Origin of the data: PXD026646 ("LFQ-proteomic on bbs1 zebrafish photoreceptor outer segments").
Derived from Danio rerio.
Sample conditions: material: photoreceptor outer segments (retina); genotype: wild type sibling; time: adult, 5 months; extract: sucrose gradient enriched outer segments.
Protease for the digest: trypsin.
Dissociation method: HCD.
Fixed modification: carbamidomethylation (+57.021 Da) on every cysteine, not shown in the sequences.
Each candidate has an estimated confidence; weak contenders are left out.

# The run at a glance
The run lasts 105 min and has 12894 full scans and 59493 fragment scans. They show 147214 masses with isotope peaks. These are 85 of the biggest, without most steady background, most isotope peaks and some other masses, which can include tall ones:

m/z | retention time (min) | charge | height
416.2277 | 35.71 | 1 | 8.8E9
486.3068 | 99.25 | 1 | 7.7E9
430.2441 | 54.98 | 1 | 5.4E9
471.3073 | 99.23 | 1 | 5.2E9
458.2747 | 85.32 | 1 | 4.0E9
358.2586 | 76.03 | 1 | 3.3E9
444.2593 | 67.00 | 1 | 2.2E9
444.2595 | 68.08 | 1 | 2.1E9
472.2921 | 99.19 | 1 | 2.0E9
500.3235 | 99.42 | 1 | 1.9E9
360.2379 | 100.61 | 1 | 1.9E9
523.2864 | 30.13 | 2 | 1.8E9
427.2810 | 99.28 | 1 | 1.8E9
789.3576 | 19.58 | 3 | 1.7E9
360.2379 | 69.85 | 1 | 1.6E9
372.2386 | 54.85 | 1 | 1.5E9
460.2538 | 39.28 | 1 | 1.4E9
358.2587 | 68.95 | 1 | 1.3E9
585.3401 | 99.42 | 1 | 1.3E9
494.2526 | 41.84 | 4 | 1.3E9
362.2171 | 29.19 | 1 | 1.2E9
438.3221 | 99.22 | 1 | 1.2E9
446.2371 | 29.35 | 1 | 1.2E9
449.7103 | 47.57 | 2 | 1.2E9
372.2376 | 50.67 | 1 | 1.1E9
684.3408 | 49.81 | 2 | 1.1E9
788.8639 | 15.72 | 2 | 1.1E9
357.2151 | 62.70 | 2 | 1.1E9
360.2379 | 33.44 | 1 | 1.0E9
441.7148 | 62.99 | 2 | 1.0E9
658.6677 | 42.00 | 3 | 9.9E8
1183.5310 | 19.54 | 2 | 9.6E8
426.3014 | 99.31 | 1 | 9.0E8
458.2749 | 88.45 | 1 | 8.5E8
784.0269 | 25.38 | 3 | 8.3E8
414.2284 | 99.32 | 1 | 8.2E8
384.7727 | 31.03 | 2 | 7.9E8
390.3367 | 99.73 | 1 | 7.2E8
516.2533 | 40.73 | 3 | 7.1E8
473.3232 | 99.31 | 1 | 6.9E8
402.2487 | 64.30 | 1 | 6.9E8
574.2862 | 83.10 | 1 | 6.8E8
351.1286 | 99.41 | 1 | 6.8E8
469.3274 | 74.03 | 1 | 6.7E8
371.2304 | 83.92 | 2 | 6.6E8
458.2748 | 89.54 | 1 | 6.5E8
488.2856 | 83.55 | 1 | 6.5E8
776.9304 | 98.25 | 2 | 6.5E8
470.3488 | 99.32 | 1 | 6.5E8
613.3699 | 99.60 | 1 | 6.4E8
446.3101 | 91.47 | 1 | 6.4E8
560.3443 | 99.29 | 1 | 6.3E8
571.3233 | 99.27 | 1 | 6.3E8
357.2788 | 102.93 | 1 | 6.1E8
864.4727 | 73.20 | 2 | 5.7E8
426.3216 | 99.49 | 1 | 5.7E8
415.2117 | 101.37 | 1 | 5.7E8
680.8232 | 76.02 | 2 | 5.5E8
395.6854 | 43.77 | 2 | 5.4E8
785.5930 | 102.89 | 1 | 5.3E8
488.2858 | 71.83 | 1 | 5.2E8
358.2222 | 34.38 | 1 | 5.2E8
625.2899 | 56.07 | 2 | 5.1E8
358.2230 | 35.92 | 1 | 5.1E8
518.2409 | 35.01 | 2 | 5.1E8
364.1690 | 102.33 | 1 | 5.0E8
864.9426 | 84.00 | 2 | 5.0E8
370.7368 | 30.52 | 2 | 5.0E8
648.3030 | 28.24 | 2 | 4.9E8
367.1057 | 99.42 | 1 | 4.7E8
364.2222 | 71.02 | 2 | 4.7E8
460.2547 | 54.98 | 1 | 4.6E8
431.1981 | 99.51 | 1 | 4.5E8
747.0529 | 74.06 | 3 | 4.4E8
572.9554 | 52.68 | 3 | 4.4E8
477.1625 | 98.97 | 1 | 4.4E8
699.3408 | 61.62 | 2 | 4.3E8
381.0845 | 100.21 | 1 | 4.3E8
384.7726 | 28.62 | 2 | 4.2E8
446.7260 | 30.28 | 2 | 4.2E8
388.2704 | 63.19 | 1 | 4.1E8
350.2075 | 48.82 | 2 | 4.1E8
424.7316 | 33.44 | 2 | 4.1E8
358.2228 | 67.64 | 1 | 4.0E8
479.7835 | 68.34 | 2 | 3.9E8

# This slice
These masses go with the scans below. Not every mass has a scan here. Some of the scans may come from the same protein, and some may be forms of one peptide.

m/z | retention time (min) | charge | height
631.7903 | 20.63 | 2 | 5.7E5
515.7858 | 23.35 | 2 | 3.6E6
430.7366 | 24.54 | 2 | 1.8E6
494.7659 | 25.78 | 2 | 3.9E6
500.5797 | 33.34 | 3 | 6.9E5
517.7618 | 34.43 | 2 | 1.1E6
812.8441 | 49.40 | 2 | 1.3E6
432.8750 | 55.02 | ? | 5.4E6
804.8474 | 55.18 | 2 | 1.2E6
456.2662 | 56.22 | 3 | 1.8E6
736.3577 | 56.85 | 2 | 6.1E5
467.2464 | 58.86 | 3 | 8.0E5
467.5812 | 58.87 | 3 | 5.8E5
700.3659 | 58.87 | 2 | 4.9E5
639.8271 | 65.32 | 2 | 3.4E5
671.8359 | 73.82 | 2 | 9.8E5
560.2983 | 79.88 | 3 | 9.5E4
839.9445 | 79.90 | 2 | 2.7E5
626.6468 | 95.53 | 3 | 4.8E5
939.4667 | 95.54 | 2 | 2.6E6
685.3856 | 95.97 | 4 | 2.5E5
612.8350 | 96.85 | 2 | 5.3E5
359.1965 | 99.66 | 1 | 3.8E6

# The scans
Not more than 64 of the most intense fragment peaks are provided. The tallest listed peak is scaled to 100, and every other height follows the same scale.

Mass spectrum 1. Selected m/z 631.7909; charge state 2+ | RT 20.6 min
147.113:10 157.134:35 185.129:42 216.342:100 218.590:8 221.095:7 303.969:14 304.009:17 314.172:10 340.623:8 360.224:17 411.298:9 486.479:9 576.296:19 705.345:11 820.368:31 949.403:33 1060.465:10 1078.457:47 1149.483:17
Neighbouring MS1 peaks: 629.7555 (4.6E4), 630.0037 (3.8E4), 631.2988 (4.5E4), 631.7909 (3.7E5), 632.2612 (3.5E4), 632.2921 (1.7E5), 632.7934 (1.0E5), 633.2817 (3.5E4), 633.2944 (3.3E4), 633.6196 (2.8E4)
Best match: LAEEDESEGGVK (prob. 0.99)
From: Putative monooxygenase p33MONOX (p33monox, A4QNZ7)
Identified fragments:
ion	m/z
y1	147.113
y4	360.224
y6	576.296
y7	705.345
y8	820.368
y9	949.403
y10	1078.457
y11	1149.483
b2	185.129
b3	314.172
a2	157.134

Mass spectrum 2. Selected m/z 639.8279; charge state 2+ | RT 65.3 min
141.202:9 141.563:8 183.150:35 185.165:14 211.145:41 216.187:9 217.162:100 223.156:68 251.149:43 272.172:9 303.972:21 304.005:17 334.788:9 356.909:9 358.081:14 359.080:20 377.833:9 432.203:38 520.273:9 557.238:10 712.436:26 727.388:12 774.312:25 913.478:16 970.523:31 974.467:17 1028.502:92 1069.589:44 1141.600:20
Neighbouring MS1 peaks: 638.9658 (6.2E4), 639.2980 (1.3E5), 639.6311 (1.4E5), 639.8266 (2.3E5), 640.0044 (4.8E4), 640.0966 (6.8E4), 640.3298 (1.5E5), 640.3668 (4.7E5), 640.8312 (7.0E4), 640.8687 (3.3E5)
Best match: HIDSVIEFYR (prob. 0.90)
From: Kynurenine/alpha-aminoadipate aminotransferase, mitochondrial isoform X1 (aadat, A0AC58G314)
Identified fragments:
ion	m/z
y5	727.388
y7	913.478
y8	1028.502
y9	1141.600
b2	251.149
a2	223.156

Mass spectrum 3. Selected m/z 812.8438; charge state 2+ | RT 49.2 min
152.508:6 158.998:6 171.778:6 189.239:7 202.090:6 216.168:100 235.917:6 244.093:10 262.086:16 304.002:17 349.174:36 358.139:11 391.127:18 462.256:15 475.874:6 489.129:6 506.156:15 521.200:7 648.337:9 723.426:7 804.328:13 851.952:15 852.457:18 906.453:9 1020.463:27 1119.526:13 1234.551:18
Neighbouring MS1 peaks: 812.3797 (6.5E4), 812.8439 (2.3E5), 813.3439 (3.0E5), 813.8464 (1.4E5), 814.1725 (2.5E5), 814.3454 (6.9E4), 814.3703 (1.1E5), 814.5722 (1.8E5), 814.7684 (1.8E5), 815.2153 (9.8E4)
Best match: M[+15.9949]NEDVNEEWISDK (prob. 0.99)
From: NADH-ubiquinone oxidoreductase 75 kDa subunit, mitochondrial (ndufs1, Q5RKM2)
Identified fragments:
ion	m/z
y3	349.174
y4	462.256
y5	648.337
y8	1020.463
y9	1119.526
y10	1234.551
b2	262.086
b3	391.127
b4	506.156
b4-NH3	489.129
p-NH3(2+)	804.328
internal NE	244.093

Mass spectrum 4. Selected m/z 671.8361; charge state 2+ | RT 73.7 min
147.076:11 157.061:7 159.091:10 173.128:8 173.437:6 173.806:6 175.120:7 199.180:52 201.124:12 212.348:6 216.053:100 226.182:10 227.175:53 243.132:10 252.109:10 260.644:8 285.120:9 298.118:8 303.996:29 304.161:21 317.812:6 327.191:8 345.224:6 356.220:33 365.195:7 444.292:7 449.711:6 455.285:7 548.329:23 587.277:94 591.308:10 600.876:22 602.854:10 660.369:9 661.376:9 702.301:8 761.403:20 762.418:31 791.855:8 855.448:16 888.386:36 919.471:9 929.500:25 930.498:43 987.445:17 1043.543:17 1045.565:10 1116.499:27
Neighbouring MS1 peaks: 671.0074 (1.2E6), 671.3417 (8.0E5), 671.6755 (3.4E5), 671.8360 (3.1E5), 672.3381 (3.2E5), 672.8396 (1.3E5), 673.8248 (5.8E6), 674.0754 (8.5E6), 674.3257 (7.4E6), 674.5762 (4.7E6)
Best match: ILEVWDPADER (prob. 0.99)
From: Kynurenine/alpha-aminoadipate aminotransferase, mitochondrial isoform X1 (aadat, A0AC58G314)
Identified fragments:
ion	m/z
y1	175.120
y2	304.161
y5	587.277
y6	702.301
y7	888.386
y8	987.445
y9	1116.499
b2	227.175
b3	356.220
b4	455.285
a2	199.180
internal LE	243.132
imm(W)	159.091
Likely co-fragmented peptide: SSQWLDIHNPATSEVIGR (3+), giving y3 345.224, y4 444.292, y6 660.369, y9 929.500, y10 1043.543

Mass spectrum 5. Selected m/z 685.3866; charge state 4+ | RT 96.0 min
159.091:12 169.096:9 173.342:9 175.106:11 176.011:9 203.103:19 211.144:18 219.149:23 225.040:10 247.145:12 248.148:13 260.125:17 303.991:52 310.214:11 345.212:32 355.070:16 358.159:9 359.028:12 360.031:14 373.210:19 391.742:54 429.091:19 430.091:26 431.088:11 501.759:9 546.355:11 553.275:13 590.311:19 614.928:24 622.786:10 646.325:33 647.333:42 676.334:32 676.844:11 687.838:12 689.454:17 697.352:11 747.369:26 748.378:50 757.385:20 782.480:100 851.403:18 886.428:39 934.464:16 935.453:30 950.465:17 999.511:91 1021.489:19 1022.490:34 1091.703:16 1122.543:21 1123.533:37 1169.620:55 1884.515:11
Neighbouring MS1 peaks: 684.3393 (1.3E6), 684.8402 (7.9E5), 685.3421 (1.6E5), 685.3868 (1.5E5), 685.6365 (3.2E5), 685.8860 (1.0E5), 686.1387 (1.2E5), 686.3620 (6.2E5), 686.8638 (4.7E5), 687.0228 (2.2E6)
Best match: QAHELSNAVNQSLLAAPLVPPQLTVK (prob. 0.60); alternatively something unlisted (prob. 0.40)
From: NADH-ubiquinone oxidoreductase 75 kDa subunit, mitochondrial (ndufs1, Q5RKM2), if the peptide is right
Identified fragments:
ion	m/z
y7	782.480
y7(2+)	391.742
y10	1091.703
y10(2+)	546.355
b8	851.403
b9	950.465
b13-H2O(2+)	687.838
Likely co-fragmented peptide: TTGIIETQFSFK (2+), giving b2 203.103, b3 260.125, b4 373.210, y6 757.385, y7 886.428, y8 999.511, y10 1169.620

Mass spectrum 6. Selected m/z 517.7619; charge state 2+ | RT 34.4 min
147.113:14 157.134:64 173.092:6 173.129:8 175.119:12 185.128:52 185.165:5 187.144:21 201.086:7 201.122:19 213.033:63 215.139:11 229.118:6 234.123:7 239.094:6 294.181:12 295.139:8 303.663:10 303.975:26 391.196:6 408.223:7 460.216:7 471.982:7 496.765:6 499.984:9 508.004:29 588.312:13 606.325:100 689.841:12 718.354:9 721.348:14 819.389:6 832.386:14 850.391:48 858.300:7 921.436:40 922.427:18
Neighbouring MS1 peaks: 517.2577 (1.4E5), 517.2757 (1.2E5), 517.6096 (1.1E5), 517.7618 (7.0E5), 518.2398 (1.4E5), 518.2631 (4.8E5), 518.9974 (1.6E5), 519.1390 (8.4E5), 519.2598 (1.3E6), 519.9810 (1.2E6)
Best match: LAEDPTNFK (prob. 0.99)
From: Putative monooxygenase p33MONOX (p33monox, A4QNZ7)
Identified fragments:
ion	m/z
y1	147.113
y2	294.181
y3	408.223
y5	606.325
y5(2+)	303.663
y6	721.348
y7	850.391
y8	921.436
b2	185.128
y3-NH3	391.196
y5-H2O	588.312
y7-H2O	832.386
a2	157.134
internal AE-CO	173.092
internal AE	201.086
internal PTNF	460.216

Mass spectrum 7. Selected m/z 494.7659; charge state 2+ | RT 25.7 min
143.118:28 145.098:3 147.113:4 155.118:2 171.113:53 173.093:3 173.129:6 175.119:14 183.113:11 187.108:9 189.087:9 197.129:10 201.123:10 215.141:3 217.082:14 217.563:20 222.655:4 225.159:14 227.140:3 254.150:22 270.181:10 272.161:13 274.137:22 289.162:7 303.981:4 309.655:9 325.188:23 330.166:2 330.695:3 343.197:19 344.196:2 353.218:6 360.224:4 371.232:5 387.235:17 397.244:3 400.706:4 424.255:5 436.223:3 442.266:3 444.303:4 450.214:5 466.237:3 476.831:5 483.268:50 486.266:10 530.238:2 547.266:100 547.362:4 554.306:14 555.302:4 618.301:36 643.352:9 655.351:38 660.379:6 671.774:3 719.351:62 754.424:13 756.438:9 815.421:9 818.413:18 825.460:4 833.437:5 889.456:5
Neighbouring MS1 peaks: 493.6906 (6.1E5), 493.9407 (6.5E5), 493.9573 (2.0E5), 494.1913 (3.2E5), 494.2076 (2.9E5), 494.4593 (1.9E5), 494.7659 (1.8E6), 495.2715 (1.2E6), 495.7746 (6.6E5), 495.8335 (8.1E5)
Best match: VAVTAPGM[+15.9949]AR (prob. 0.99)
From: NADH-ubiquinone oxidoreductase 75 kDa subunit, mitochondrial (ndufs1, Q5RKM2)
Identified fragments:
ion	m/z
y1	175.119
y4	450.214
y5	547.266
y5(2+)	274.137
y6	618.301
y6(2+)	309.655
y7	719.351
y8	818.413
y9	889.456
b2	171.113
b3	270.181
b4	371.232
b5	442.266
y5-CH4SO	483.268
y5-NH3	530.238
y6-CH4SO	554.306
y7-CH4SO	655.351
y8-CH4SO	754.424
y8-H2O(2+)	400.706
y9-CH4SO	825.460
y9-H2O(2+)	436.223
b4-H2O	353.218
b5-H2O	424.255
a2	143.118
internal TA-CO	145.098
internal TA	173.093
internal VT-CO	173.129
internal VT-H2O	183.113
internal VT	201.123
internal AVT-H2O	254.150
internal AVT	272.161
internal AVTA	343.197

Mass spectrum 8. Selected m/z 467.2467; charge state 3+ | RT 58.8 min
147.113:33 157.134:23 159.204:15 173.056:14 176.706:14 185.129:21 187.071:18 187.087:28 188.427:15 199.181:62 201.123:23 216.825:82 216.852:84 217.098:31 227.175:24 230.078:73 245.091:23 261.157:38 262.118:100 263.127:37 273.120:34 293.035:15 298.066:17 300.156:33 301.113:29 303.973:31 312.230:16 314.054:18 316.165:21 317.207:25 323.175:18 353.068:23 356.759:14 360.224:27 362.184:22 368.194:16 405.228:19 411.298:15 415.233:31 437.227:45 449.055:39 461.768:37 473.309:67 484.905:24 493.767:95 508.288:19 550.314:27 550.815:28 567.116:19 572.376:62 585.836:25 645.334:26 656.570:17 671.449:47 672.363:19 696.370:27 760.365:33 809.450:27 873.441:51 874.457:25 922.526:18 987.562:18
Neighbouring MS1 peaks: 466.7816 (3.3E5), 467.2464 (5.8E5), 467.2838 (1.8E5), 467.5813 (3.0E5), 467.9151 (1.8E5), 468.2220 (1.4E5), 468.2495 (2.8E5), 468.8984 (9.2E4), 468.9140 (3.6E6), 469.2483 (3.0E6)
Best match: GGDALLLDHTLM[+15.9949]K (prob. 0.99)
From: Kynurenine/alpha-aminoadipate aminotransferase, mitochondrial isoform X1 (aadat, A0AC58G314)
Identified fragments:
ion	m/z
y1	147.113
y4	508.288
y5	645.334
y5(2+)	323.175
y6	760.365
y7	873.441
y7(2+)	437.227
y8(2+)	493.767
y9(2+)	550.314
y10(2+)	585.836
b3	230.078
b4	301.113
y6-CH4SO	696.370
y7-CH4SO	809.450
y7-CH4SO(2+)	405.228
b9-H2O	874.457
a4	273.120
internal DAL	300.156
internal ALLL	411.298
y9(2+)+i	550.815

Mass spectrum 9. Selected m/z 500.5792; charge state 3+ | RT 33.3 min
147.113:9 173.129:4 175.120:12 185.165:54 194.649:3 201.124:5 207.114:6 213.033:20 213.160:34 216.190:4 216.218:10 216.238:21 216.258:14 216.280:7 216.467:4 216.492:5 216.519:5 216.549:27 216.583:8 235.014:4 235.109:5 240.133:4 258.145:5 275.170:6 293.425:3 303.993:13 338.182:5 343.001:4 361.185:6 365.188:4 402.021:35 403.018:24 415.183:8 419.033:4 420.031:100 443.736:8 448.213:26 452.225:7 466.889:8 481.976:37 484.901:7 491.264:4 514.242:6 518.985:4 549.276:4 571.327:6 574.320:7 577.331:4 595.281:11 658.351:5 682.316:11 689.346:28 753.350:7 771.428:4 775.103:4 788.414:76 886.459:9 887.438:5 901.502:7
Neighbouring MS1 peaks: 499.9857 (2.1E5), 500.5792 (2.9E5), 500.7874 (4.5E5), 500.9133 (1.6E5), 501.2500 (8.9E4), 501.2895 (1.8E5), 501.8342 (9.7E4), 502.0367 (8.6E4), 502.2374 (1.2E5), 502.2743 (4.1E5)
Best match: SLHNPPTASFSADR (prob. 0.90)
From: Kynurenine/alpha-aminoadipate aminotransferase, mitochondrial isoform X1 (aadat, A0AC58G314)
Identified fragments:
ion	m/z
y1	175.120
y3	361.185
y4	448.213
y5	595.281
y6	682.316
y7	753.350
b2	201.124
b3	338.182
b4	452.225
b5	549.276
b7-H2O(2+)	365.188
b9-H2O	887.438
a2	173.129

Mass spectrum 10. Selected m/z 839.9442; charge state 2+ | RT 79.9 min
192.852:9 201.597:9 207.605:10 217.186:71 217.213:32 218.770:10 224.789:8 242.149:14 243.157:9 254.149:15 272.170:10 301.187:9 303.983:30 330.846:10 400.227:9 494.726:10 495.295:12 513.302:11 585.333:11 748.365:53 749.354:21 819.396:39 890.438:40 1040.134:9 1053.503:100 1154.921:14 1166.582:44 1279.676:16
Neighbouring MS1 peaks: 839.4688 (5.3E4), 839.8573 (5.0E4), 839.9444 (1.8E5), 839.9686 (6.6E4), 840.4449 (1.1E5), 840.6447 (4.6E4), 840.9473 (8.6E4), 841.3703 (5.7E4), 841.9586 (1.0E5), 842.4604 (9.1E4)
Best match: GTLQLIYAAPYSEPR (prob. 0.99)
From: V-set domain-containing T-cell activation inhibitor 1-like (LOC797620, A0A8M1PZ69)
Identified fragments:
ion	m/z
y2	272.170
y6	748.365
y7	819.396
y8	890.438
y9	1053.503
y10	1166.582
y11	1279.676
b4	400.227
b5	513.302
b3-H2O	254.149
b5-H2O	495.295
internal LQ	242.149

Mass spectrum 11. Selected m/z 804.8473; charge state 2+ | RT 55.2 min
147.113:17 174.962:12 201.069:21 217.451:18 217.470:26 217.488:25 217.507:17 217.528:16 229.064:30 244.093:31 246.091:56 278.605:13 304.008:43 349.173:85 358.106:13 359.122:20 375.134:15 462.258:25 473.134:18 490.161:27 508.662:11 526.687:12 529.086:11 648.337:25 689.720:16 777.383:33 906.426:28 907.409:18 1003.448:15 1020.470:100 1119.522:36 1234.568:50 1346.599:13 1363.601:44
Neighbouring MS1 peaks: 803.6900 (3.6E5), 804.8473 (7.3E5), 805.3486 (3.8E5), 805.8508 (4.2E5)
Against scan 3, the neutral mass is about 15.99 Da lighter. Shared peaks include scan 3's y3, y4, y5, y8, y9 and y10. Shifted by that mass: that scan's b2 to 246.091, b3 to 375.134, b4 to 490.161.
Best match: MNEDVNEEWISDK (prob. 0.99)
From: NADH-ubiquinone oxidoreductase 75 kDa subunit, mitochondrial (ndufs1, Q5RKM2)
Identified fragments:
ion	m/z
y1	147.113
y3	349.173
y4	462.258
y5	648.337
y6	777.383
y7	906.426
y8	1020.470
y9	1119.522
y10	1234.568
y11	1363.601
b2	246.091
b3	375.134
b4	490.161
y8-NH3	1003.448
y11-NH3	1346.599
b2-NH3	229.064
b3-NH3	358.106
b4-NH3	473.134
internal NE	244.093
internal NED	359.122

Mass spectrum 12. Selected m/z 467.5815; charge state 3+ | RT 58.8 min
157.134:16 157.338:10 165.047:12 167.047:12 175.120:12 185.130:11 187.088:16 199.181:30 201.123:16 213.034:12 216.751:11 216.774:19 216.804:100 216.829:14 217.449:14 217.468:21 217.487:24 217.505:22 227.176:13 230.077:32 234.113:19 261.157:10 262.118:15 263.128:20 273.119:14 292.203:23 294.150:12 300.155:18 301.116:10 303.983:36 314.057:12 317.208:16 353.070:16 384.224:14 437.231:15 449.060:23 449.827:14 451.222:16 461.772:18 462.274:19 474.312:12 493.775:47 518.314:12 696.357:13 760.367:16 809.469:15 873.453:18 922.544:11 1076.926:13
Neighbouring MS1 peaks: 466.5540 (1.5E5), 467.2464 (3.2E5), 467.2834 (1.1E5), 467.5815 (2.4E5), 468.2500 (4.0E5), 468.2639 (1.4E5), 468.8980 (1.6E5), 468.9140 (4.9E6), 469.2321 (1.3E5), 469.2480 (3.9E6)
Best match: GGDALLLDHTLM[+15.9949]K picked at isotope +1 (prob. 0.99)
From: Kynurenine/alpha-aminoadipate aminotransferase, mitochondrial isoform X1 (aadat, A0AC58G314)
Identified fragments:
ion	m/z
y2	294.150
y6	760.367
y7	873.453
y7(2+)	437.231
y8(2+)	493.775
b3	230.077
b4	301.116
y8-CH4SO	922.544
y8-CH4SO(2+)	461.772
a4	273.119
y8-CH4SO(2+)+i	462.274

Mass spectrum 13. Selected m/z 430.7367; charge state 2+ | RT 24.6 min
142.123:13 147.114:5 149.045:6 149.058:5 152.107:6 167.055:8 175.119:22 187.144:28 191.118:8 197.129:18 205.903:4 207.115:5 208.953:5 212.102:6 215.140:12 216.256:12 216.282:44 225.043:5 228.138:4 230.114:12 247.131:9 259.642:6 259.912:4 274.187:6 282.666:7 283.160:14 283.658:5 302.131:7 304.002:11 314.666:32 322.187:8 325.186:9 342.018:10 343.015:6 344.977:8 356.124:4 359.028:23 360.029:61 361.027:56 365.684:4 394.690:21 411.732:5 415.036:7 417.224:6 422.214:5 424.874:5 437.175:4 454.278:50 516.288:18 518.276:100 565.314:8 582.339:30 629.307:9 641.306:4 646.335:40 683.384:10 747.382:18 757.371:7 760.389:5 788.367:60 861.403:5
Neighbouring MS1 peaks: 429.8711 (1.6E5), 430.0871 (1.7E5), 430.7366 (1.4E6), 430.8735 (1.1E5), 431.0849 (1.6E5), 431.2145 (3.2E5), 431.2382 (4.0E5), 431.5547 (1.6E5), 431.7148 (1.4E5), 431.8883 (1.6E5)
Best match: LTQPM[+15.9949]VR (prob. 0.98)
From: NADH-ubiquinone oxidoreductase 75 kDa subunit, mitochondrial (ndufs1, Q5RKM2)
Identified fragments:
ion	m/z
y1	175.119
y2	274.187
y4	518.276
y4(2+)	259.642
y5	646.335
y6	747.382
b2	215.140
y4-CH4SO	454.278
y5-CH4SO	582.339
y5-NH3	629.307
y6-CH4SO	683.384
y6-NH3(2+)	365.684
b2-H2O	197.129
b3-H2O	325.186
a2	187.144

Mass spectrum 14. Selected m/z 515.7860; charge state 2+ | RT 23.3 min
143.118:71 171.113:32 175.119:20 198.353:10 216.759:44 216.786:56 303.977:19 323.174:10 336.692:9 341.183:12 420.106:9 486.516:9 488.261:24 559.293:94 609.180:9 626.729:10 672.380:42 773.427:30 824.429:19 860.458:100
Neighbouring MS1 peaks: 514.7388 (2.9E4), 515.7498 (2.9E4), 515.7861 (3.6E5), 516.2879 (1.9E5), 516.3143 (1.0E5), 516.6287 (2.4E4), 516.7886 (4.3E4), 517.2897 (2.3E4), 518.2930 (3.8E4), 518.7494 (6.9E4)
Best match: AVSTIAQNAR (prob. 0.99)
From: NADH-ubiquinone oxidoreductase 75 kDa subunit, mitochondrial (ndufs1, Q5RKM2)
Identified fragments:
ion	m/z
y1	175.119
y4	488.261
y5	559.293
y6	672.380
y6(2+)	336.692
y7	773.427
y8	860.458
b2	171.113
b4-H2O	341.183
a2	143.118

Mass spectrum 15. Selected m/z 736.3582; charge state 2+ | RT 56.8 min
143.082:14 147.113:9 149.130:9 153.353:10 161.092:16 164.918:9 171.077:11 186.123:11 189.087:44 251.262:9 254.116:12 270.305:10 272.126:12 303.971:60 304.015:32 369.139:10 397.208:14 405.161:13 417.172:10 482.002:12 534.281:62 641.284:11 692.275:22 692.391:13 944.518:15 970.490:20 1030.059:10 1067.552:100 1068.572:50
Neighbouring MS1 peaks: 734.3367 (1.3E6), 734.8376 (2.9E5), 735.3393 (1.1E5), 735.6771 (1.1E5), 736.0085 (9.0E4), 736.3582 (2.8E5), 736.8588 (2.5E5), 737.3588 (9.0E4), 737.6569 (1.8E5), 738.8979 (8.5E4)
Best match: STTDPGGFALQSYK (prob. 0.90)
From: a variant or close relative of Putative monooxygenase p33MONOX (p33monox, A4QNZ7)
Identified fragments:
ion	m/z
y1	147.113
y3	397.208
y9	970.490
y10	1067.552
y10(2+)	534.281
b2	189.087
b4	405.161
b2-H2O	171.077
b3-H2O	272.126
a2	161.092

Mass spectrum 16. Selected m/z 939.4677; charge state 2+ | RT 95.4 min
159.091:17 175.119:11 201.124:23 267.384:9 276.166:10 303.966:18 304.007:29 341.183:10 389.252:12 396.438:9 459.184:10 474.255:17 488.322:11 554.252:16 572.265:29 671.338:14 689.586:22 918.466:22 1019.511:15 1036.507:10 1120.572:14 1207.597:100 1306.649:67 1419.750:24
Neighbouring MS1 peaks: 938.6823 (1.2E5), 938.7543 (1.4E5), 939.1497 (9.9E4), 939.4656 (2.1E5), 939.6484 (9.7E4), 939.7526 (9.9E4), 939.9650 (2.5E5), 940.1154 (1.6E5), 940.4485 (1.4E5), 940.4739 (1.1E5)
Best match: DASGQLVSTTWEDVLTR (prob. 0.99)
From: NADH-ubiquinone oxidoreductase 75 kDa subunit, mitochondrial (ndufs1, Q5RKM2)
Identified fragments:
ion	m/z
y1	175.119
y2	276.166
y3	389.252
y4	488.322
y7	918.466
y8	1019.511
y9	1120.572
y10	1207.597
y11	1306.649
y12	1419.750
b5	459.184
b6	572.265
b7	671.338
b6-H2O	554.252
imm(W)	159.091

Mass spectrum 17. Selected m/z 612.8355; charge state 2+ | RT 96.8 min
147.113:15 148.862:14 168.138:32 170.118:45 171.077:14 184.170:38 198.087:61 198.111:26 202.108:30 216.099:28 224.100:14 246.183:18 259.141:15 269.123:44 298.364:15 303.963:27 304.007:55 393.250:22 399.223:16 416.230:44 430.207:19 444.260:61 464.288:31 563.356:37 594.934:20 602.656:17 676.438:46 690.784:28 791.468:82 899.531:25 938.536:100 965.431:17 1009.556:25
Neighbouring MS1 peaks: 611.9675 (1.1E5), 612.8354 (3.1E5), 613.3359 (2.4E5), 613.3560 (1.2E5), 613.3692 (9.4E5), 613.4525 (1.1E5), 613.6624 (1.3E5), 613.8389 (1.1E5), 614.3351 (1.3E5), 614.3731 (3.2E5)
Best match: AGSAFDLVAFVK (prob. 0.99)
From: Synaptogyrin (syngr3b, A7E288)
Identified fragments:
ion	m/z
y1	147.113
y2	246.183
y3	393.250
y4	464.288
y5	563.356
y6	676.438
y7	791.468
y8	938.536
b3	216.099
b3-H2O	198.087
b4-H2O	269.123
internal DLVA	399.223

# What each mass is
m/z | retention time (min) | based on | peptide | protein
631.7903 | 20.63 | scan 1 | LAEEDESEGGVK | p33monox
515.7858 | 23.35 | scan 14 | AVSTIAQNAR | ndufs1
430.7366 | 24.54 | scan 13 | LTQPM[+15.9949]VR | ndufs1
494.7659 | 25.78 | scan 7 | VAVTAPGM[+15.9949]AR | ndufs1
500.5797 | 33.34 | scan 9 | SLHNPPTASFSADR | aadat
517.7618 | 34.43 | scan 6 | LAEDPTNFK | p33monox
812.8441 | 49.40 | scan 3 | M[+15.9949]NEDVNEEWISDK | ndufs1
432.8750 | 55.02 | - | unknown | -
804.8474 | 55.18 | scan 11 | MNEDVNEEWISDK | ndufs1
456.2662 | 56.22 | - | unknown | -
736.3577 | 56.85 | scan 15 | STTDPGGFALQSYK | a variant or close relative of p33monox
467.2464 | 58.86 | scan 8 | GGDALLLDHTLM[+15.9949]K | aadat
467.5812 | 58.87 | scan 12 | GGDALLLDHTLM[+15.9949]K picked at isotope +1 | aadat
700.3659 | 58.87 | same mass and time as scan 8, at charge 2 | GGDALLLDHTLM[+15.9949]K | aadat
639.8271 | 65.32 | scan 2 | HIDSVIEFYR | aadat
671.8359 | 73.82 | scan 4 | ILEVWDPADER | aadat
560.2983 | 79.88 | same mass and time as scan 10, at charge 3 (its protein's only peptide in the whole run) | GTLQLIYAAPYSEPR | V-set domain-containing T-cell activation inhibitor 1-like (A0A8M1PZ69) (rests on one peptide)
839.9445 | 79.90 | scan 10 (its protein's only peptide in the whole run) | GTLQLIYAAPYSEPR | V-set domain-containing T-cell activation inhibitor 1-like (A0A8M1PZ69) (rests on one peptide)
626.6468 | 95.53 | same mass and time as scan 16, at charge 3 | DASGQLVSTTWEDVLTR | ndufs1
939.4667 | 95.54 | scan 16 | DASGQLVSTTWEDVLTR | ndufs1
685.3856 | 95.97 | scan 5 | QAHELSNAVNQSLLAAPLVPPQLTVK (uncertain) | ndufs1, if the peptide is right
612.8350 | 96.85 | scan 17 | AGSAFDLVAFVK | syngr3b
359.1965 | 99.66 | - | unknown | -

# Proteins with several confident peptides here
- Scans 1, 6 and 15: 3 peptides of Putative monooxygenase p33MONOX (p33monox, A4QNZ7) or of its close relatives.
- Scans 2, 4, 8, 9 and 12: 4 peptides of Kynurenine/alpha-aminoadipate aminotransferase, mitochondrial isoform X1 (aadat, A0AC58G314). These scans cover residues 57-69, 93-106, 174-184 and 313-322 of its 420 residues.
- Scans 3, 7, 11, 13, 14 and 16: 5 peptides of NADH-ubiquinone oxidoreductase 75 kDa subunit, mitochondrial (ndufs1, Q5RKM2). These scans cover residues 281-293, 306-329, 496-505 and 612-621 of its 731 residues. Scan 5 may belong here too.